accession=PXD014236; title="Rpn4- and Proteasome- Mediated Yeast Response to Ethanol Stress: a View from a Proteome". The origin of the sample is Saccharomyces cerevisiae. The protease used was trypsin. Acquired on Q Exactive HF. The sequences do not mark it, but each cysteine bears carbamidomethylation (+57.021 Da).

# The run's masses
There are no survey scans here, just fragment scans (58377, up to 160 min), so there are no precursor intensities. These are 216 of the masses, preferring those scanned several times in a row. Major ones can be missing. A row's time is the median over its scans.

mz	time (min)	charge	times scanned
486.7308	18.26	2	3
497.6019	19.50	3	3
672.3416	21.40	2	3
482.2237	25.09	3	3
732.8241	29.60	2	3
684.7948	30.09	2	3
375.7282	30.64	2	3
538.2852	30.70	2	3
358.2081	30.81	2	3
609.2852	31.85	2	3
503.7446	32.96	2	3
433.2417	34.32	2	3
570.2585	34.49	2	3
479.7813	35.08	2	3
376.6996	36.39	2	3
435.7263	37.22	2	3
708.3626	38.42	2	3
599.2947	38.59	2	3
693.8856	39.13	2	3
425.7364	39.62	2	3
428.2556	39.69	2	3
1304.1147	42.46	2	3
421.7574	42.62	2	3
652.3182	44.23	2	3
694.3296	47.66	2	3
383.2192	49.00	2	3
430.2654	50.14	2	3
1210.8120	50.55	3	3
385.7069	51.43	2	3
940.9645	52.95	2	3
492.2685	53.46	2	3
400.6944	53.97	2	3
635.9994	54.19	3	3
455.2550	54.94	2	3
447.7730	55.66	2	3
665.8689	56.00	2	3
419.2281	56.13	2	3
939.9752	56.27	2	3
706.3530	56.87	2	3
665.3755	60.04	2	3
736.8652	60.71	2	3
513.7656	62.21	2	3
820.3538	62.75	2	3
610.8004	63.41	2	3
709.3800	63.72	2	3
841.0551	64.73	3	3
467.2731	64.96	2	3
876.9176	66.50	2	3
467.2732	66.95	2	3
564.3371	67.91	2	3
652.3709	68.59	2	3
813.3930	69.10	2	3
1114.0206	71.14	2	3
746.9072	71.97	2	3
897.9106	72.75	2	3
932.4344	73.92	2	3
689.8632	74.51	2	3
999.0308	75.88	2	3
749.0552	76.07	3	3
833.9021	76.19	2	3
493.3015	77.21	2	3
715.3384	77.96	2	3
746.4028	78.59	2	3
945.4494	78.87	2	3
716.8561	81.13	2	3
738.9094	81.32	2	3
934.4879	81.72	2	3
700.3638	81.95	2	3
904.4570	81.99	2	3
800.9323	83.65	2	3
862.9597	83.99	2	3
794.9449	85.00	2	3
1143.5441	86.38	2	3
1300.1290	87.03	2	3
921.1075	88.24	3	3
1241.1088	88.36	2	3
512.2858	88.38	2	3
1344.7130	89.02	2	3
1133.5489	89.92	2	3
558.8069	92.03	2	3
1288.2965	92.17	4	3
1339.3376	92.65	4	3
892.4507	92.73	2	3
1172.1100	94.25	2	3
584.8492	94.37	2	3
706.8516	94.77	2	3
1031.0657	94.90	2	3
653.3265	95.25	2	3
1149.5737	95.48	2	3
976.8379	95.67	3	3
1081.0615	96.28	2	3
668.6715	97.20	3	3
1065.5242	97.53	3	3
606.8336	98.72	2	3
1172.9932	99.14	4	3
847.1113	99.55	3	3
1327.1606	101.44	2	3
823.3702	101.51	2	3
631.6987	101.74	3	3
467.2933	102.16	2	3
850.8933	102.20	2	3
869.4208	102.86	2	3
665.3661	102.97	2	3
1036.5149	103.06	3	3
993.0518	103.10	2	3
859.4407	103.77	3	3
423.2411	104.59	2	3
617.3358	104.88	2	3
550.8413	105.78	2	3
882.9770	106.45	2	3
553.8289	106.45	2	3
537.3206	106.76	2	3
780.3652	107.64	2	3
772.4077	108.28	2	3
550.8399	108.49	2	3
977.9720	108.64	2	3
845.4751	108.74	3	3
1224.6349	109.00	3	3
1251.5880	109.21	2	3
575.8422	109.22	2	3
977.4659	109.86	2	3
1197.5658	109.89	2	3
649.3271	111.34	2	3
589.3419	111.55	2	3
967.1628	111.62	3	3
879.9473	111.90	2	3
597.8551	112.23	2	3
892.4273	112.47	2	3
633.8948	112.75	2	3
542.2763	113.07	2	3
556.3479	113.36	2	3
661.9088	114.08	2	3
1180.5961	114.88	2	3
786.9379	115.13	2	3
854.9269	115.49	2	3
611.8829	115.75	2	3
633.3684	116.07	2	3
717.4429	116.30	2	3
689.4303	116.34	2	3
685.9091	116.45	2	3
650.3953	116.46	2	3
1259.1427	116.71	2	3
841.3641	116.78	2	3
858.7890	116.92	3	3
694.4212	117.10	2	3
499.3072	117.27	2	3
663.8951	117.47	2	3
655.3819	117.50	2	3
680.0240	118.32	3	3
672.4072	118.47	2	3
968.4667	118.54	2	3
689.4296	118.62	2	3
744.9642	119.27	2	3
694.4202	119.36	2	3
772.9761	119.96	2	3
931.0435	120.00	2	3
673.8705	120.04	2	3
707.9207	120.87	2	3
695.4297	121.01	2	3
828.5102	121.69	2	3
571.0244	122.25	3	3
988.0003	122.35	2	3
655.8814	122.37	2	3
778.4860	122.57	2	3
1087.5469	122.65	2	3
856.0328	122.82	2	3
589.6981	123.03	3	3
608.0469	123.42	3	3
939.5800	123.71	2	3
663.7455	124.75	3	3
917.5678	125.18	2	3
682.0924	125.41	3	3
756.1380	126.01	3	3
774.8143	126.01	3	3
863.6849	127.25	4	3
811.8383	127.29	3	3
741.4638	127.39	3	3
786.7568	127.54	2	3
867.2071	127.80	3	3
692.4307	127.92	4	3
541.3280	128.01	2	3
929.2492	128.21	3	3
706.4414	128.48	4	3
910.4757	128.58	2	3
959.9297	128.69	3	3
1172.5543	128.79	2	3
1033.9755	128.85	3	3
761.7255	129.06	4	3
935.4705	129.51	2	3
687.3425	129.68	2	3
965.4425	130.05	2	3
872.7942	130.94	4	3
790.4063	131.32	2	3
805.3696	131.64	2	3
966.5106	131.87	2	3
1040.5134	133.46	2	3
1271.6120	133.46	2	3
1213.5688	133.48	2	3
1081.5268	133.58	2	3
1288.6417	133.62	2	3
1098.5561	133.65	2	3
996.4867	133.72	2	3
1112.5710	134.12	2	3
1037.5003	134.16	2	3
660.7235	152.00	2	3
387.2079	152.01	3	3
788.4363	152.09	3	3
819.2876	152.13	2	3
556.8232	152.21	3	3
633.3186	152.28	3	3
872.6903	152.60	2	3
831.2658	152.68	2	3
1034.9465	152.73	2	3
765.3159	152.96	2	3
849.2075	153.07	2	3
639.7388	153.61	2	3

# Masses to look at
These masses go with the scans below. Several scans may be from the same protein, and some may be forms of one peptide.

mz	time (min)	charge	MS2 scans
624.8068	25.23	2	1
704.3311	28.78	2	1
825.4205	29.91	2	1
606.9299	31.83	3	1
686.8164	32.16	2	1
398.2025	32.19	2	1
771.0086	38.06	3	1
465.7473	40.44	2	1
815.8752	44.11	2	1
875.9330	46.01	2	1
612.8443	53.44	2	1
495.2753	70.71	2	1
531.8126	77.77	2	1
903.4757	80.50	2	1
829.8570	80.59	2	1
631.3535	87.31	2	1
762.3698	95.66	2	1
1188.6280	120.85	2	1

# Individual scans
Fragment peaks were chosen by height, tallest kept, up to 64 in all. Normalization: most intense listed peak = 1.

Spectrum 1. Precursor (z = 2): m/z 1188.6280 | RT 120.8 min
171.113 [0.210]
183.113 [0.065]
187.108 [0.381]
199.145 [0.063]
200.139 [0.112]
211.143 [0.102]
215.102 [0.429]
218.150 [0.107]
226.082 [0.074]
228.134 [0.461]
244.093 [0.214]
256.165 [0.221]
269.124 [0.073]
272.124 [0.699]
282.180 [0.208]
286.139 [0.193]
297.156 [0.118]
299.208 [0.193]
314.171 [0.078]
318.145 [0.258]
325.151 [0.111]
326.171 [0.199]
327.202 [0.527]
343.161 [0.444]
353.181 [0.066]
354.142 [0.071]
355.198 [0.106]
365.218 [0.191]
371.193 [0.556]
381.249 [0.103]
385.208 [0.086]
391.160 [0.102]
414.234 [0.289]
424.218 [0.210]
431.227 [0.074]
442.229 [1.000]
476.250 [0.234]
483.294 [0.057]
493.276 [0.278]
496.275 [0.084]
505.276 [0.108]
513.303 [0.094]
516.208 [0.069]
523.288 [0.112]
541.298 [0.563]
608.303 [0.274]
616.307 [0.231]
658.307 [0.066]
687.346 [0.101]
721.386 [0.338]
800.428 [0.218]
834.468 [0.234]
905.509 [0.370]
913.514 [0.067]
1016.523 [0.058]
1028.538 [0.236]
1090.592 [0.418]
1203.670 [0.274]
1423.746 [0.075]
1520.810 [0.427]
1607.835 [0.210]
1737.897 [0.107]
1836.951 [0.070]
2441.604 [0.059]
Putative IDs:
- DVGVAVVESPGYLGQALLDQFAK: 0.99
Source protein: Succinate--CoA ligase [ADP-forming] subunit alpha, mitochondrial (LSC1, P53598)
Annotated peaks:
- 171.113: int(VA)
- 187.108: a2
- 199.145: int(VV)
- 200.139: y2-H2O
- 215.102: b2
- 218.150: y2
- 228.134: int(GVA)
- 244.093: int(DQ)
- 256.165: int(VGV)
- 272.124: b3
- 318.145: int(PGY)
- 327.202: int(VGVA)
- 353.181: b4-H2O
- 365.218: y3
- 371.193: b4
- 391.160: int(DQF)
- 414.234: a5
- 424.218: b5-H2O
- 431.227: int(PGYL)
- 442.229: b5
- 476.250: y4-NH3
- 493.276: y4
- 513.303: a6
- 523.288: b6-H2O
- 541.298: b6
- 608.303: y5
- 616.307: int(PGYLGQ)
- 721.386: y6
- 834.468: y7
- 905.509: y8
- 1090.592: y10
- 1203.670: y11
- 1423.746: y13
- 1520.810: y14
- 1607.835: y15

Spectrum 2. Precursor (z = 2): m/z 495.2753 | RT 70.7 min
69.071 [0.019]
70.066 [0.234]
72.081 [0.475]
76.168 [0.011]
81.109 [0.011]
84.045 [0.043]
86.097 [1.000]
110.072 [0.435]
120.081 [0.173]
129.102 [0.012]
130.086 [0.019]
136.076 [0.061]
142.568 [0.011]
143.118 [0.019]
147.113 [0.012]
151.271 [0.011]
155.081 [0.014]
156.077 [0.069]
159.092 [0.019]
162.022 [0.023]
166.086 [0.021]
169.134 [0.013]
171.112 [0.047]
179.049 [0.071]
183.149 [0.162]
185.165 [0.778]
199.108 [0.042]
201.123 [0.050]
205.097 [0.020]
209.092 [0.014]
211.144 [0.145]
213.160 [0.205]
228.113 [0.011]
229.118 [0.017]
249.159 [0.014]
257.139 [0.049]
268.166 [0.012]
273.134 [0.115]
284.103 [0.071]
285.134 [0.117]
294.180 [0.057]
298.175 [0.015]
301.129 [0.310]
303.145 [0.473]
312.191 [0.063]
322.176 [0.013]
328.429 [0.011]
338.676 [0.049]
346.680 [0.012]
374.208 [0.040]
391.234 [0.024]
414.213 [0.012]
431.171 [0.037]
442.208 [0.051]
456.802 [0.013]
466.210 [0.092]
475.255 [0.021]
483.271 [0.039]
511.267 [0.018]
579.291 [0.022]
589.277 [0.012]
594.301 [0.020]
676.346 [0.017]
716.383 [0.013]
Putative IDs:
- VITPIYHF: 0.99
Source protein: 1,3-beta-glucan synthase component FKS1 (FKS1, P38631)
Annotated peaks:
- 70.066: imm. P
- 72.081: imm. V
- 86.097: imm. L/I
- 110.072: imm. H
- 120.081: imm. F
- 136.076: imm. Y
- 166.086: y1
- 171.112: int(TP-CO)
- 183.149: int(PI-CO)
- 185.165: a2
- 199.108: int(TP)
- 211.144: int(PI)
- 213.160: b2
- 273.134: int(YH-CO)
- 285.134: y2-H2O
- 294.180: int(ITP-H2O)
- 301.129: int(YH)
- 303.145: y2
- 312.191: int(ITP)
- 338.676: y5^2+
- 374.208: int(PIY)
- 414.213: int(IYH)
- 466.210: y3
- 475.255: int(TPIY)
- 511.267: int(PIYH)
- 579.291: y4
- 676.346: y5

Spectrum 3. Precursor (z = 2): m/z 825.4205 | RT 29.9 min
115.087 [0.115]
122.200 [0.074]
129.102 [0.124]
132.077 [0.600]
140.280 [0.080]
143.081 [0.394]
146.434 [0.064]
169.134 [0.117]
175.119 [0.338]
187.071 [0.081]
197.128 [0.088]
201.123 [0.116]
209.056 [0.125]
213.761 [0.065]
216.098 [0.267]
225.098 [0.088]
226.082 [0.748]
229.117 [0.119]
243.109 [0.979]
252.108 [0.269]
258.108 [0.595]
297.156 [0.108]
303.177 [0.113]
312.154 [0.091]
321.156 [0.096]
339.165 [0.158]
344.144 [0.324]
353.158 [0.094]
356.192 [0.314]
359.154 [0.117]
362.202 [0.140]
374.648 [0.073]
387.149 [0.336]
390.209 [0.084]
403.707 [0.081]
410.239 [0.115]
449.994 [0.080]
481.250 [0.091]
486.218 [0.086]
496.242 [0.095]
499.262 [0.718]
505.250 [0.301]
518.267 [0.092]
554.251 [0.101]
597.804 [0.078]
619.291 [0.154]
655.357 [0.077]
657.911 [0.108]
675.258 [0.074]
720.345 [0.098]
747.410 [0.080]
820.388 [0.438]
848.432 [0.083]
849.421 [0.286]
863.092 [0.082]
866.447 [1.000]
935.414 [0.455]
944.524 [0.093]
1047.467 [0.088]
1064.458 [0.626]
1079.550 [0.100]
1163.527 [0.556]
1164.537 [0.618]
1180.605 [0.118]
Putative IDs:
- NQLNTGGVPNGVHNTK: 0.99
Source protein: Protein NSG1 (NSG1, P38837)
Annotated peaks:
- 129.102: y1-H2O
- 216.098: int(TGG)
- 225.098: b2-H2O
- 226.082: b2-NH3
- 243.109: b2
- 339.165: b3-NH3
- 353.158: int(HNT)
- 356.192: b3
- 362.202: y3
- 481.250: y4-H2O
- 499.262: y4
- 505.250: int(PNGVH)
- 554.251: b5-NH3
- 619.291: int(PNGVHN)
- 655.357: y6
- 848.432: y8-H2O
- 849.421: y8-NH3
- 866.447: y8
- 1079.550: y11
- 1180.605: y12

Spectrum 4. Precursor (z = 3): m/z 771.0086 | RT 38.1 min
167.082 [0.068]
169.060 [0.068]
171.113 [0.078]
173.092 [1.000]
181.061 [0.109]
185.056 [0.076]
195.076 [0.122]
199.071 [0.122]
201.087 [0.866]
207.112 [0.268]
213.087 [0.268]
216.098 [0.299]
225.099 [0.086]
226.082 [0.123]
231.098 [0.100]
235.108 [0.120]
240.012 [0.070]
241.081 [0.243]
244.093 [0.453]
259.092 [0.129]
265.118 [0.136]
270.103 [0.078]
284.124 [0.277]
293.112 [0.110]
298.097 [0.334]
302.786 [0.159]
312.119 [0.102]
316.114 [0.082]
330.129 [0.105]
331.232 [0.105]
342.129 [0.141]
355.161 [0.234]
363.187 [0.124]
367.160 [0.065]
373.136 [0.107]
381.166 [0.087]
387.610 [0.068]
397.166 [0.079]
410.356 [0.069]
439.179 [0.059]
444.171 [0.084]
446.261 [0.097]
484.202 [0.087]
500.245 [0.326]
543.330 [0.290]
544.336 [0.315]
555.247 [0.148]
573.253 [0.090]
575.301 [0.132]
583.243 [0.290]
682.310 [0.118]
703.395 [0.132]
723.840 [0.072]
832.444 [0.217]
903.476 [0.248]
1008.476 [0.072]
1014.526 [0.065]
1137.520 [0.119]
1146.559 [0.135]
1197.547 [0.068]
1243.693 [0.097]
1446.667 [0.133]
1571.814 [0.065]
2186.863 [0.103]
Putative IDs:
- AEETAAYEGNENEAEKEDALK: 0.99
Source protein: 1,3-beta-glucan synthase component FKS1 (FKS1, P38631)
Annotated peaks:
- 173.092: a2
- 201.087: b2
- 312.119: b3-H2O
- 316.114: int(EDA)
- 330.129: b3
- 331.232: y3
- 373.136: int(ENE)
- 444.171: int(ENEA)
- 446.261: y4
- 484.202: b5-H2O
- 555.247: b6-H2O
- 573.253: b6
- 575.301: y5
- 703.395: y6
- 723.840: y13^2+
- 832.444: y7
- 903.476: y8
- 1146.559: y10
- 1446.667: y13

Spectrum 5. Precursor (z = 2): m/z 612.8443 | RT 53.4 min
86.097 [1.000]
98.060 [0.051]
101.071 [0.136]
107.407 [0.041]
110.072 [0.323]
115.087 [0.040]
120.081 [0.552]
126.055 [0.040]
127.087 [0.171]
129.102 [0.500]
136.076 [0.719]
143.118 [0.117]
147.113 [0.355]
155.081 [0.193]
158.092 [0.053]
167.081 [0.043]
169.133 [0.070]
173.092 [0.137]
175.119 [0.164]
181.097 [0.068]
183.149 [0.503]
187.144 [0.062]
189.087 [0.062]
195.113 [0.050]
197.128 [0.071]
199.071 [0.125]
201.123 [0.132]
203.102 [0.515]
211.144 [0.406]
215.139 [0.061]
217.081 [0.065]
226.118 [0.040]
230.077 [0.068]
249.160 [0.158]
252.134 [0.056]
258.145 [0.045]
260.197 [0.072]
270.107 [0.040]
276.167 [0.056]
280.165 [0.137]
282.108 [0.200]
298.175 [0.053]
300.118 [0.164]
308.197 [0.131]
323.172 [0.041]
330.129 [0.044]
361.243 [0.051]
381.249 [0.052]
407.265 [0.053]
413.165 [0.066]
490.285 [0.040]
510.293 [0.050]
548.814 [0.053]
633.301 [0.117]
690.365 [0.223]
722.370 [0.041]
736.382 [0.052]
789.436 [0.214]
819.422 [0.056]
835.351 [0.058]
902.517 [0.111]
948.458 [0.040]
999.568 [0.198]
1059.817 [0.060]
Putative IDs:
- AGPPLVAEETIK: 0.99
Source protein: Cell division control protein 25 (CDC25, P04821)
Annotated peaks:
- 86.097: imm. L/I
- 101.071: a2
- 129.102: y1-H2O
- 147.113: y1
- 226.118: b3
- 252.134: int(GPP)
- 260.197: y2
- 308.197: int(PPL)
- 323.172: b4
- 330.129: int(AEE)
- 361.243: y3
- 381.249: int(PLVA)
- 407.265: int(PPLV)
- 490.285: y4
- 510.293: int(PLVAE)
- 548.814: y10^2+
- 690.365: y6
- 789.436: y7
- 902.517: y8
- 999.568: y9

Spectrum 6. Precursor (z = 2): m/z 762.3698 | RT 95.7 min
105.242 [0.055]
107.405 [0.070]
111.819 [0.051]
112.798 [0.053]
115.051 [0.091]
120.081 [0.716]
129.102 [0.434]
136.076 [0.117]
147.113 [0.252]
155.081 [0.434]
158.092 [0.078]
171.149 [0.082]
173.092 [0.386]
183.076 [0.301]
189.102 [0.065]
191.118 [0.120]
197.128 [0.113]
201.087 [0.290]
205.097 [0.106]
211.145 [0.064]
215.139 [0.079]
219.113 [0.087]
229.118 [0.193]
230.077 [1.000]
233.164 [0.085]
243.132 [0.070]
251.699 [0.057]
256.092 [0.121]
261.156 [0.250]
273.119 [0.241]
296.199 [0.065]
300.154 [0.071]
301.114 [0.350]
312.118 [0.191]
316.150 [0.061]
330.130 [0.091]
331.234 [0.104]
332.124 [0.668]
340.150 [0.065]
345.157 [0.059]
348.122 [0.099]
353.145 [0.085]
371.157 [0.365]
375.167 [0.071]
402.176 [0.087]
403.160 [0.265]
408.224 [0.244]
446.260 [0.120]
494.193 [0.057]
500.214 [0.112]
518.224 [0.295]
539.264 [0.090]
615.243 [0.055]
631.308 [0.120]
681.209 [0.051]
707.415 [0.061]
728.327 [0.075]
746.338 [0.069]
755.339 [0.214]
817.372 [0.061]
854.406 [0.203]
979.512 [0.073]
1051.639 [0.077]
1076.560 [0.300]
Putative IDs:
- GGDAFPGTDFIDALK: 0.99
Source protein: Succinate--CoA ligase [ADP-forming] subunit alpha, mitochondrial (LSC1, P53598)
Annotated peaks:
- 115.051: b2
- 120.081: imm. F
- 129.102: y1-H2O
- 147.113: y1
- 230.077: b3
- 273.119: a4
- 300.154: int(IDA)
- 301.114: b4
- 331.234: y3
- 371.157: int(PGTD)
- 446.260: y4
- 518.224: int(PGTDF)
- 631.308: int(PGTDFI)
- 979.512: y9
- 1076.560: y10

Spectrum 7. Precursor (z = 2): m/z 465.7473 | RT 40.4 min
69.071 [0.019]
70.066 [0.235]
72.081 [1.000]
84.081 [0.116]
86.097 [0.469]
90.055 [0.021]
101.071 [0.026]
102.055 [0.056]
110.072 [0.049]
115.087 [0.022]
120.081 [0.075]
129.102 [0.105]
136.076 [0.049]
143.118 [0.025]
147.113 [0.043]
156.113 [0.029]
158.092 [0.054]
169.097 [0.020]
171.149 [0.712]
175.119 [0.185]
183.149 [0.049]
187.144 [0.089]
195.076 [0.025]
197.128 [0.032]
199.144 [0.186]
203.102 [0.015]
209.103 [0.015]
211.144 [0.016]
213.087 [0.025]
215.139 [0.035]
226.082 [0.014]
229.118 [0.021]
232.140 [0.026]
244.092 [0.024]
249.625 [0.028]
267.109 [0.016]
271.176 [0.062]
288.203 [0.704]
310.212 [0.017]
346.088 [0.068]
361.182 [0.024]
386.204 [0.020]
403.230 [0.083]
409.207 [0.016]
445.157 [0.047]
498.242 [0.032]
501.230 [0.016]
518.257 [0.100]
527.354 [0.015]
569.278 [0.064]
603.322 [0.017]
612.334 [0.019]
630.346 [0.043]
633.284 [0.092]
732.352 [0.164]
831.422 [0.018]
Putative IDs:
- VVVDDDLR: 0.99
Source protein: Sedoheptulose 1,7-bisphosphatase (SHB17, P36136)
Annotated peaks:
- 72.081: imm. V
- 86.097: imm. L/I
- 158.092: y1-NH3
- 171.149: a2
- 175.119: y1
- 199.144: b2
- 229.118: int(DL)
- 271.176: y2-NH3
- 288.203: y2
- 346.088: int(DDD)
- 386.204: y3-NH3
- 403.230: y3
- 445.157: int(VDDD)
- 501.230: y4-NH3
- 518.257: y4
- 633.284: y5
- 732.352: y6
- 831.422: y7

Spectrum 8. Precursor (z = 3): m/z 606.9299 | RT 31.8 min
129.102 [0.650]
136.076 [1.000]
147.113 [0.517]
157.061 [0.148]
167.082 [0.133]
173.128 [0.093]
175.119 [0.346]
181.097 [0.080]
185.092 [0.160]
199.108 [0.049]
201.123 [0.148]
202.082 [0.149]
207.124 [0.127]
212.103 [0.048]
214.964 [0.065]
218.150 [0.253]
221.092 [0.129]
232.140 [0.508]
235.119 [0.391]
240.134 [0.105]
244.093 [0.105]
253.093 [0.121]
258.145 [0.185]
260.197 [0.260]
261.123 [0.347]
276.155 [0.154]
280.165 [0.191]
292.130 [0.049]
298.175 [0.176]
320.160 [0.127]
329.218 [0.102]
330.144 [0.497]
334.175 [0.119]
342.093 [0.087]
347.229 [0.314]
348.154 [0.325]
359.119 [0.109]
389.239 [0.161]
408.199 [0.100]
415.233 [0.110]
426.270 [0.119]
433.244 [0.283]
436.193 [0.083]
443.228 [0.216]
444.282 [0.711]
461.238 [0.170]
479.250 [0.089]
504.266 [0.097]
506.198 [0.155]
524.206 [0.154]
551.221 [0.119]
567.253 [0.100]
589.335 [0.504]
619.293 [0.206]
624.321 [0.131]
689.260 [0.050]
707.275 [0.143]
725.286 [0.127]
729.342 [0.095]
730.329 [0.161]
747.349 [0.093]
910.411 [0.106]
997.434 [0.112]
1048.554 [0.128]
Putative IDs:
- SNPHDSSPSYQDDLEK: 0.99
Source protein: Epsin-2 (ENT2, Q05785)
Annotated peaks:
- 129.102: y1-H2O
- 136.076: imm. Y
- 147.113: y1
- 202.082: b2
- 258.145: y2-H2O
- 276.155: y2
- 330.144: int(PSY-H2O)
- 348.154: int(PSY)
- 359.119: int(QDD)
- 389.239: y3
- 408.199: a4
- 436.193: b4
- 504.266: y4
- 524.206: int(PHDSS)
- 551.221: b5
- 619.293: y5
- 707.275: b7-H2O
- 725.286: b7
- 729.342: y6-H2O
- 730.329: y6-NH3
- 747.349: y6
- 910.411: y7

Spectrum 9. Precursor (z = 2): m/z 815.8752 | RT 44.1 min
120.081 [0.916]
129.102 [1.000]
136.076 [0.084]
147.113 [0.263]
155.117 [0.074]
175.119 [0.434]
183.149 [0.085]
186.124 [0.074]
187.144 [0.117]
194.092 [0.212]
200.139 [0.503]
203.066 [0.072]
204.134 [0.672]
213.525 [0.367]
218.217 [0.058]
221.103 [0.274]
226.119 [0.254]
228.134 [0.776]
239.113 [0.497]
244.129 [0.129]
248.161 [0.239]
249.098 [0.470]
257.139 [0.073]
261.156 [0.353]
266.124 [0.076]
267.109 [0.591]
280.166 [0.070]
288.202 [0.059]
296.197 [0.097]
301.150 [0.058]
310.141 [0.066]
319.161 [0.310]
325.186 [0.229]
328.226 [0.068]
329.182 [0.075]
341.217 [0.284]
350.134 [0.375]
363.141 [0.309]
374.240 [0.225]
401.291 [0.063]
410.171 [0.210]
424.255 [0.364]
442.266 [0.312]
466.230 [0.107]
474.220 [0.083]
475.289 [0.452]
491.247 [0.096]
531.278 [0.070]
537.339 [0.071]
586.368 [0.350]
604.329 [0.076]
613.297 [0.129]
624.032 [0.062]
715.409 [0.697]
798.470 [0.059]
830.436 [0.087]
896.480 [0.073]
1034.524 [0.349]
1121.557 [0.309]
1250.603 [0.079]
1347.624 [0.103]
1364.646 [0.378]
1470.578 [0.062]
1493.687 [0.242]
Putative IDs:
- HENESGFDEGQIIR: 0.99
Source protein: Epsin-2 (ENT2, Q05785)
Annotated peaks:
- 120.081: imm. F
- 175.119: y1
- 239.113: a2
- 249.098: b2-H2O
- 267.109: b2
- 288.202: y2
- 363.141: b3-H2O
- 401.291: y3
- 586.368: y5
- 715.409: y6
- 830.436: y7
- 1034.524: y9
- 1121.557: y10
- 1250.603: y11
- 1347.624: y12-NH3
- 1364.646: y12
- 1493.687: y13

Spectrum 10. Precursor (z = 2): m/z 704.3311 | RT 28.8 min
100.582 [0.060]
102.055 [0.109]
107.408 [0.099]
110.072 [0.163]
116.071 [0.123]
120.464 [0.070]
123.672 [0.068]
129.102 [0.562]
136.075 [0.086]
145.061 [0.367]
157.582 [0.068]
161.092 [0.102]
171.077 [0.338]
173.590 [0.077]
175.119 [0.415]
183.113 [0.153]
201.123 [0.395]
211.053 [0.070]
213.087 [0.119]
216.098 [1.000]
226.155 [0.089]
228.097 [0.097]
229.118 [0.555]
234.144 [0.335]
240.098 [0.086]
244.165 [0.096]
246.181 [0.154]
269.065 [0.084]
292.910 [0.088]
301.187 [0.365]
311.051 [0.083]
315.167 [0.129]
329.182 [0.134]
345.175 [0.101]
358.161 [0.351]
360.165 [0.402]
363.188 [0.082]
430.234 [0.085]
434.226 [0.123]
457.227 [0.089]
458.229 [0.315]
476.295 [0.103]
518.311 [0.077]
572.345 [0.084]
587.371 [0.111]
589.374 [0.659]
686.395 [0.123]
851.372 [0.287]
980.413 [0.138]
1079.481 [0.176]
Putative IDs:
- SGAIVEGSGTDAESK: 0.99
Source protein: Succinate--CoA ligase [ADP-forming] subunit alpha, mitochondrial (LSC1, P53598)
Annotated peaks:
- 102.055: imm. E
- 129.102: y1-H2O
- 145.061: b2
- 216.098: b3
- 234.144: y2
- 301.187: a4
- 329.182: b4
- 345.175: y3-H2O
- 363.188: y3
- 434.226: y4
- 851.372: y9
- 980.413: y10
- 1079.481: y11

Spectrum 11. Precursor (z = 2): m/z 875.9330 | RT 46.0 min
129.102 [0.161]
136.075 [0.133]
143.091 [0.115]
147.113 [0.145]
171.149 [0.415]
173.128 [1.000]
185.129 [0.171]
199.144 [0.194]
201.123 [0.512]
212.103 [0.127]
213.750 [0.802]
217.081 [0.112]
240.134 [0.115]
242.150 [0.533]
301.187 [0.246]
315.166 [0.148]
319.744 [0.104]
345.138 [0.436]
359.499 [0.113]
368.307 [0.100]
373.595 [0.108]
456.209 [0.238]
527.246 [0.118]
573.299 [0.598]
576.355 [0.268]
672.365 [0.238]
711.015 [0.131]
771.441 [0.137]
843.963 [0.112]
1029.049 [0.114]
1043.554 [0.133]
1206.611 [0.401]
Putative IDs:
- SISQEYGTNVVGGTNPK: 0.90
Source protein: Succinate--CoA ligase [ADP-forming] subunit alpha, mitochondrial (LSC1, P53598)
Annotated peaks:
- 129.102: y1-H2O
- 136.075: imm. Y
- 147.113: y1
- 171.149: int(VV-CO)
- 173.128: a2
- 199.144: int(VV)
- 201.123: b2
- 212.103: int(NP)
- 315.166: int(TNV)
- 345.138: int(SQE)
- 527.246: b5-H2O
- 573.299: y6
- 672.365: y7
- 771.441: y8
- 1043.554: y11
- 1206.611: y12

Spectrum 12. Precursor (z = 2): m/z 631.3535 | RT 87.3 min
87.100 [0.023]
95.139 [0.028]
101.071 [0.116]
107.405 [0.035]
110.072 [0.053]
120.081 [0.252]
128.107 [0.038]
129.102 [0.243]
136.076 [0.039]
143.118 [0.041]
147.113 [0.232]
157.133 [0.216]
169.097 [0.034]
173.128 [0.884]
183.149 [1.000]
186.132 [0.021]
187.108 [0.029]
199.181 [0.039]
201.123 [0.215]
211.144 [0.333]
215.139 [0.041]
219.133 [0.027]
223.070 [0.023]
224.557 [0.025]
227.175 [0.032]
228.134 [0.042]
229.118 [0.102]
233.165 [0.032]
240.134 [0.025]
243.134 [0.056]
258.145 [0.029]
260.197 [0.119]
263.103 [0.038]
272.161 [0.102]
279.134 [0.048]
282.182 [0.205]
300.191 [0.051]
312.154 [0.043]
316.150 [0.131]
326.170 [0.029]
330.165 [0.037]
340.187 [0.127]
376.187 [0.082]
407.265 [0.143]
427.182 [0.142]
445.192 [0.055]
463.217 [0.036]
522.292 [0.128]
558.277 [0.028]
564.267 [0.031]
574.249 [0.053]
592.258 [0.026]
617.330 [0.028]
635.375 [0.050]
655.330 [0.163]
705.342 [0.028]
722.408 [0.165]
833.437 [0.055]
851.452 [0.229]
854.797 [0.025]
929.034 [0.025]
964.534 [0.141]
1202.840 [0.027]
Putative IDs:
- TVPIESLDFLK: 0.99
Source protein: FACT complex subunit SPT16 (SPT16, P32558)
Annotated peaks:
- 120.081: imm. F
- 129.102: y1-H2O
- 147.113: y1
- 173.128: a2
- 201.123: b2
- 260.197: y2
- 312.154: int(IES-H2O)
- 316.150: int(SLD)
- 330.165: int(IES)
- 340.187: int(PIE)
- 376.187: int(LDF)
- 407.265: y3
- 445.192: int(ESLD)
- 463.217: int(SLDF)
- 522.292: y4
- 635.375: y5
- 655.330: int(PIESLD)
- 722.408: y6
- 833.437: y7-H2O
- 851.452: y7
- 964.534: y8

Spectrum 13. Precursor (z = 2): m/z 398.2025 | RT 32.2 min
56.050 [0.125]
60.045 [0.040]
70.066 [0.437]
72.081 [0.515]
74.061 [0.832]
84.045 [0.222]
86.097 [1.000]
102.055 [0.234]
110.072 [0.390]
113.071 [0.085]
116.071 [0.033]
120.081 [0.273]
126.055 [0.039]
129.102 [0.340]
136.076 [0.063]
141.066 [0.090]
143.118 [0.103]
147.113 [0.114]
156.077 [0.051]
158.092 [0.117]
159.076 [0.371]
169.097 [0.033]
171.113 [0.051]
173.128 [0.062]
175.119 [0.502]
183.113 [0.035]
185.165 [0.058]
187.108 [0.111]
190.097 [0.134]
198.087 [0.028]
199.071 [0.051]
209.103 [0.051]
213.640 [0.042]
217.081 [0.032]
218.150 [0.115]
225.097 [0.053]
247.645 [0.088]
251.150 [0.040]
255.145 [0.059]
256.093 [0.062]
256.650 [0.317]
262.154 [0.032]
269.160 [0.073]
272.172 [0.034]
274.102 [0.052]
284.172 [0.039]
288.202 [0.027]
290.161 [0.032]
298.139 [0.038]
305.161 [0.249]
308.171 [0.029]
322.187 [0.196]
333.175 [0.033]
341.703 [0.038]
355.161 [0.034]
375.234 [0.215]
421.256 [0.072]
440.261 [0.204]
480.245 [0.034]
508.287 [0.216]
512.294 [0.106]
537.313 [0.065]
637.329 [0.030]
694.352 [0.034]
Putative IDs:
- TGESVFR: 0.99
Source protein: Sedoheptulose 1,7-bisphosphatase (SHB17, P36136)
Annotated peaks:
- 60.045: imm. S
- 72.081: imm. V
- 74.061: a1
- 84.045: imm. E-H2O
- 102.055: imm. E
- 120.081: imm. F
- 141.066: b2-H2O
- 158.092: y1-NH3
- 159.076: b2
- 175.119: y1
- 256.093: int(GES-H2O)
- 274.102: int(GES)
- 305.161: y2-NH3
- 322.187: y2
- 421.256: y3
- 508.287: y4
- 637.329: y5
- 694.352: y6

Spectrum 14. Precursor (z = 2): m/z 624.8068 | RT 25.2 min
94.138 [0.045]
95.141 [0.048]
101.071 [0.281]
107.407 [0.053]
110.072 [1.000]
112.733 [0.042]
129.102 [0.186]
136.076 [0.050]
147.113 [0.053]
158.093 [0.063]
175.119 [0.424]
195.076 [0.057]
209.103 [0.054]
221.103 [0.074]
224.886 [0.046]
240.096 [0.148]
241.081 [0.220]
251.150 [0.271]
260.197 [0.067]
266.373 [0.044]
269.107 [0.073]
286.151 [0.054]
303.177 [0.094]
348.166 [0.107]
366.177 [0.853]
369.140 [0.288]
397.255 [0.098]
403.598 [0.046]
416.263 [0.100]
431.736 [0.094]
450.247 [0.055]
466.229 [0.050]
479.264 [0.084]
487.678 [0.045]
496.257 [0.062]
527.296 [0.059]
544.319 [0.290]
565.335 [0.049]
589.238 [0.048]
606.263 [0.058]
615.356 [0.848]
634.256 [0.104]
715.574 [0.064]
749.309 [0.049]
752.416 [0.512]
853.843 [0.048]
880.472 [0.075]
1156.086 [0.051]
Putative IDs:
- (pyro)-QEQQHAQLQR: 0.99
Source protein: Epsin-2 (ENT2, Q05785)
Annotated peaks:
- 101.071: imm. Q
- 110.072: imm. H
- 158.093: y1-NH3
- 175.119: y1
- 209.103: int(HA)
- 241.081: b2
- 286.151: y2-NH3
- 303.177: y2
- 369.140: b3
- 416.263: y3
- 450.247: int(HAQL)
- 496.257: y8-NH3^2+
- 527.296: y4-NH3
- 544.319: y4
- 606.263: a5
- 615.356: y5
- 634.256: b5
- 752.416: y6
- 880.472: y7

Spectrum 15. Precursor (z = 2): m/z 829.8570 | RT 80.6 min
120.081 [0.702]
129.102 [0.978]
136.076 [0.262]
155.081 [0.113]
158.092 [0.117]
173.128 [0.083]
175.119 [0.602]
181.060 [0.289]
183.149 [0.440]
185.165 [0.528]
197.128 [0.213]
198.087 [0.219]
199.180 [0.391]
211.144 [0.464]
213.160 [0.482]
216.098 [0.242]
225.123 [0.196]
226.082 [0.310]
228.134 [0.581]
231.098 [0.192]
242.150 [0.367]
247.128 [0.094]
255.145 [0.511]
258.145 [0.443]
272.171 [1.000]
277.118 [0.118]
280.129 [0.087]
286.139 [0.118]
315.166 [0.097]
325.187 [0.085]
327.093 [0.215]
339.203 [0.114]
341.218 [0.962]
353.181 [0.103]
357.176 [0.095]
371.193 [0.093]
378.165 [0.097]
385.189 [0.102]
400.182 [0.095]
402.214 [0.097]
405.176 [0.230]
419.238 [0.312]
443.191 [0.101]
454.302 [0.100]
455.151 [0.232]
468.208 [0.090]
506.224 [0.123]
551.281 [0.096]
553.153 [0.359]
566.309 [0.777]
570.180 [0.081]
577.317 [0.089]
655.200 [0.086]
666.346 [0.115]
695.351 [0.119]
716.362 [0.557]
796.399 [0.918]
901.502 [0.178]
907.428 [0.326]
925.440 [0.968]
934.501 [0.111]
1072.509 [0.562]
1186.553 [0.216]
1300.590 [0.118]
Putative IDs:
- QDDNNFETEFFPR: 0.99
Source protein: 1,3-beta-glucan synthase component FKS1 (FKS1, P38631) (or a close relative)
Annotated peaks:
- 120.081: imm. F
- 158.092: y1-NH3
- 175.119: y1
- 216.098: a2
- 226.082: b2-H2O
- 231.098: int(ET)
- 255.145: y2-NH3
- 272.171: y2
- 277.118: int(FE)
- 378.165: int(FET)
- 402.214: y3-NH3
- 419.238: y3
- 455.151: b4-H2O
- 566.309: y4
- 570.180: b5-NH3
- 695.351: y5
- 796.399: y6
- 907.428: y7-H2O
- 925.440: y7
- 1072.509: y8
- 1186.553: y9
- 1300.590: y10

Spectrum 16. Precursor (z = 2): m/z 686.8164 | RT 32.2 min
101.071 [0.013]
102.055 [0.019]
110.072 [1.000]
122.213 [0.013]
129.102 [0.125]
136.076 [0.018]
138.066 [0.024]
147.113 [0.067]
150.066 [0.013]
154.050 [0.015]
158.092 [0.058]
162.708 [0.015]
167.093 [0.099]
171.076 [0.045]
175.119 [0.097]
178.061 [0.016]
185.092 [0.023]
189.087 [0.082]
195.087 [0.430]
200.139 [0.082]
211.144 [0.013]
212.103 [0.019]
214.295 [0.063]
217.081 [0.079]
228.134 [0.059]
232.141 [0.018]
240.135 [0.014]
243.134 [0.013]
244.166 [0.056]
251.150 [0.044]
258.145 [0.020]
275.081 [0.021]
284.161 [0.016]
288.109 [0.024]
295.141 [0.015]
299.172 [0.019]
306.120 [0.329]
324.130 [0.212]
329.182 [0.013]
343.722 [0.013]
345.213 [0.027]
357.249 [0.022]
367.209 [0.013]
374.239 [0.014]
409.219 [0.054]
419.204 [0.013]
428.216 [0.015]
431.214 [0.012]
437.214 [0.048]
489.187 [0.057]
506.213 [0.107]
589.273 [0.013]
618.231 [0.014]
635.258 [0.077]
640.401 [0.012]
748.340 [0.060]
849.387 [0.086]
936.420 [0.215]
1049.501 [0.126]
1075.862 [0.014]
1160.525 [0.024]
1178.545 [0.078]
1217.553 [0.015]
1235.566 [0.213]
Putative IDs:
- HGEISTLENCGR: 0.99
Source protein: Cytosine deaminase (FCY1, Q12178)
Annotated peaks:
- 102.055: imm. E
- 110.072: imm. H
- 158.092: y1-NH3
- 167.093: a2
- 171.076: int(ST-H2O)
- 175.119: y1
- 189.087: int(ST)
- 195.087: b2
- 232.141: y2
- 243.134: int(EI)
- 275.081: int(NC)
- 306.120: b3-H2O
- 324.130: b3
- 409.219: a4
- 419.204: b4-H2O
- 431.214: int(EIST)
- 437.214: b4
- 489.187: y4-NH3
- 506.213: y4
- 618.231: y5-NH3
- 635.258: y5
- 748.340: y6
- 849.387: y7
- 936.420: y8
- 1049.501: y9
- 1160.525: y10-H2O
- 1178.545: y10
- 1217.553: y11-H2O
- 1235.566: y11

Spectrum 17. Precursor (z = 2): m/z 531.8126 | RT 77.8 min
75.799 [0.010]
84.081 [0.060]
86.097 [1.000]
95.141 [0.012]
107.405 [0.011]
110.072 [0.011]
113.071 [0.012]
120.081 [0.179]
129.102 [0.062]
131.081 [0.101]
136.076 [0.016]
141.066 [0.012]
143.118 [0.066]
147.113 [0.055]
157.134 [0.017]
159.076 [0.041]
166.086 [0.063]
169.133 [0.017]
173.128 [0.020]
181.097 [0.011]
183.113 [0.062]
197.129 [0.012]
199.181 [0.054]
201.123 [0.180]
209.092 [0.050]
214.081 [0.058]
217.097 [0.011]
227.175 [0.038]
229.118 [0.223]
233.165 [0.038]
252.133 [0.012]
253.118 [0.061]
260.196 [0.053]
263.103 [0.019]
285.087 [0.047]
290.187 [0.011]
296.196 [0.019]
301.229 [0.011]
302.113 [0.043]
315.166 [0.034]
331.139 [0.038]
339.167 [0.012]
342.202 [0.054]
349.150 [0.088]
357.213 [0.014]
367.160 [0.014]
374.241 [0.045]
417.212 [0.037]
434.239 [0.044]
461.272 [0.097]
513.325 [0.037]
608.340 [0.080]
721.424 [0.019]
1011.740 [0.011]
Putative IDs:
- IDILFSNIK: 0.99
Source protein: FACT complex subunit SPT16 (SPT16, P32558)
Annotated peaks:
- 84.081: imm. K-NH3
- 86.097: imm. L/I
- 120.081: imm. F
- 129.102: y1-H2O
- 147.113: y1
- 199.181: int(IL-CO)
- 201.123: a2
- 227.175: int(IL)
- 229.118: b2
- 260.196: y2
- 315.166: int(SNI)
- 331.139: int(FSN-H2O)
- 342.202: b3
- 349.150: int(FSN)
- 357.213: y3-NH3
- 374.241: y3
- 461.272: y4
- 608.340: y5
- 721.424: y6

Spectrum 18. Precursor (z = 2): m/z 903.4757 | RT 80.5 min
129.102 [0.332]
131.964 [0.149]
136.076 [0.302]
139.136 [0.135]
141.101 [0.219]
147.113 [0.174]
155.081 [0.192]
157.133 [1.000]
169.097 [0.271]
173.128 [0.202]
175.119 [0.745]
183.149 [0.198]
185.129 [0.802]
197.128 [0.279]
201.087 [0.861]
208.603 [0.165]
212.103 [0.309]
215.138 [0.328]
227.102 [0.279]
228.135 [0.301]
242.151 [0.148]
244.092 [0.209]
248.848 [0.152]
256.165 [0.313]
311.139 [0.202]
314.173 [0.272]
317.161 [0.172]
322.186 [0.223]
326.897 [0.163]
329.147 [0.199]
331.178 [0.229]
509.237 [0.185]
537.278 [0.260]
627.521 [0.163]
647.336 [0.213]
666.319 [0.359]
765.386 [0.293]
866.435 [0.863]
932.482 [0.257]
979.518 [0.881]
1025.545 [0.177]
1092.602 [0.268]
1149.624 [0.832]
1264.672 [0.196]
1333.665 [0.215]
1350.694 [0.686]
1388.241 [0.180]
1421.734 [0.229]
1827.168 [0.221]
Putative IDs:
- AIAEASNGLLTVENTFR: 0.99
Source protein: FACT complex subunit SPT16 (SPT16, P32558)
Annotated peaks:
- 157.133: a2
- 175.119: y1
- 185.129: b2
- 197.128: int(LT-H2O)
- 201.087: int(AE)
- 215.138: int(LT)
- 244.092: int(EN)
- 256.165: b3
- 314.173: int(IAE)
- 322.186: y2
- 537.278: y4
- 666.319: y5
- 765.386: y6
- 866.435: y7
- 979.518: y8
- 1092.602: y9
- 1149.624: y10
- 1333.665: y12-NH3
- 1350.694: y12
- 1421.734: y13

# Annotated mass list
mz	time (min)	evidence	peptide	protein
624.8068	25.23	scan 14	(pyro)-QEQQHAQLQR	ENT2
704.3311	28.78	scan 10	SGAIVEGSGTDAESK	LSC1
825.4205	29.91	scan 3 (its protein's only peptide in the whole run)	NQLNTGGVPNGVHNTK	NSG1 (rests on one peptide)
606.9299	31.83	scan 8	SNPHDSSPSYQDDLEK	ENT2
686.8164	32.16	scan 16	HGEISTLENCGR	FCY1
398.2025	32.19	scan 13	TGESVFR	SHB17
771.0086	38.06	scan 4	AEETAAYEGNENEAEKEDALK	FKS1
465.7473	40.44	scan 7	VVVDDDLR	SHB17
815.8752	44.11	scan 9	HENESGFDEGQIIR	ENT2
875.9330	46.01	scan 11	SISQEYGTNVVGGTNPK	LSC1
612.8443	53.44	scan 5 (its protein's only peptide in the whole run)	AGPPLVAEETIK	CDC25 (rests on one peptide)
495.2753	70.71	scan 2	VITPIYHF	FKS1
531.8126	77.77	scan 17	IDILFSNIK	SPT16
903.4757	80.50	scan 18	AIAEASNGLLTVENTFR	SPT16
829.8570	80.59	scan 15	QDDNNFETEFFPR	FKS1 (or a close relative)
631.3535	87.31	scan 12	TVPIESLDFLK	SPT16
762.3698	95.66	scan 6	GGDAFPGTDFIDALK	LSC1
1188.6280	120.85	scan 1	DVGVAVVESPGYLGQALLDQFAK	LSC1

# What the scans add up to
- Scans 1, 6, 10 and 11: 4 peptides of Succinate--CoA ligase [ADP-forming] subunit alpha, mitochondrial (LSC1, P53598). These scans cover residues 54-70, 209-223, 285-299 and 305-327 of its 329 residues.
- Scans 2, 4 and 15: 3 peptides of 1,3-beta-glucan synthase component FKS1 (FKS1, P38631). These scans cover residues 357-364, 799-811 and 895-915 of its 1876 residues. 1 of the peptides could also come from a close relative.
- Scans 7 and 13: 2 peptides of Sedoheptulose 1,7-bisphosphatase (SHB17, P36136). These scans cover residues 43-49 and 91-98 of its 271 residues.
- Scans 8, 9 and 14: 3 peptides of Epsin-2 (ENT2, Q05785). These scans cover residues 110-123, 167-182 and 359-368 of its 613 residues.
- Scans 12, 17 and 18: 3 peptides of FACT complex subunit SPT16 (SPT16, P32558). These scans cover residues 717-725, 814-830 and 901-911 of its 1035 residues.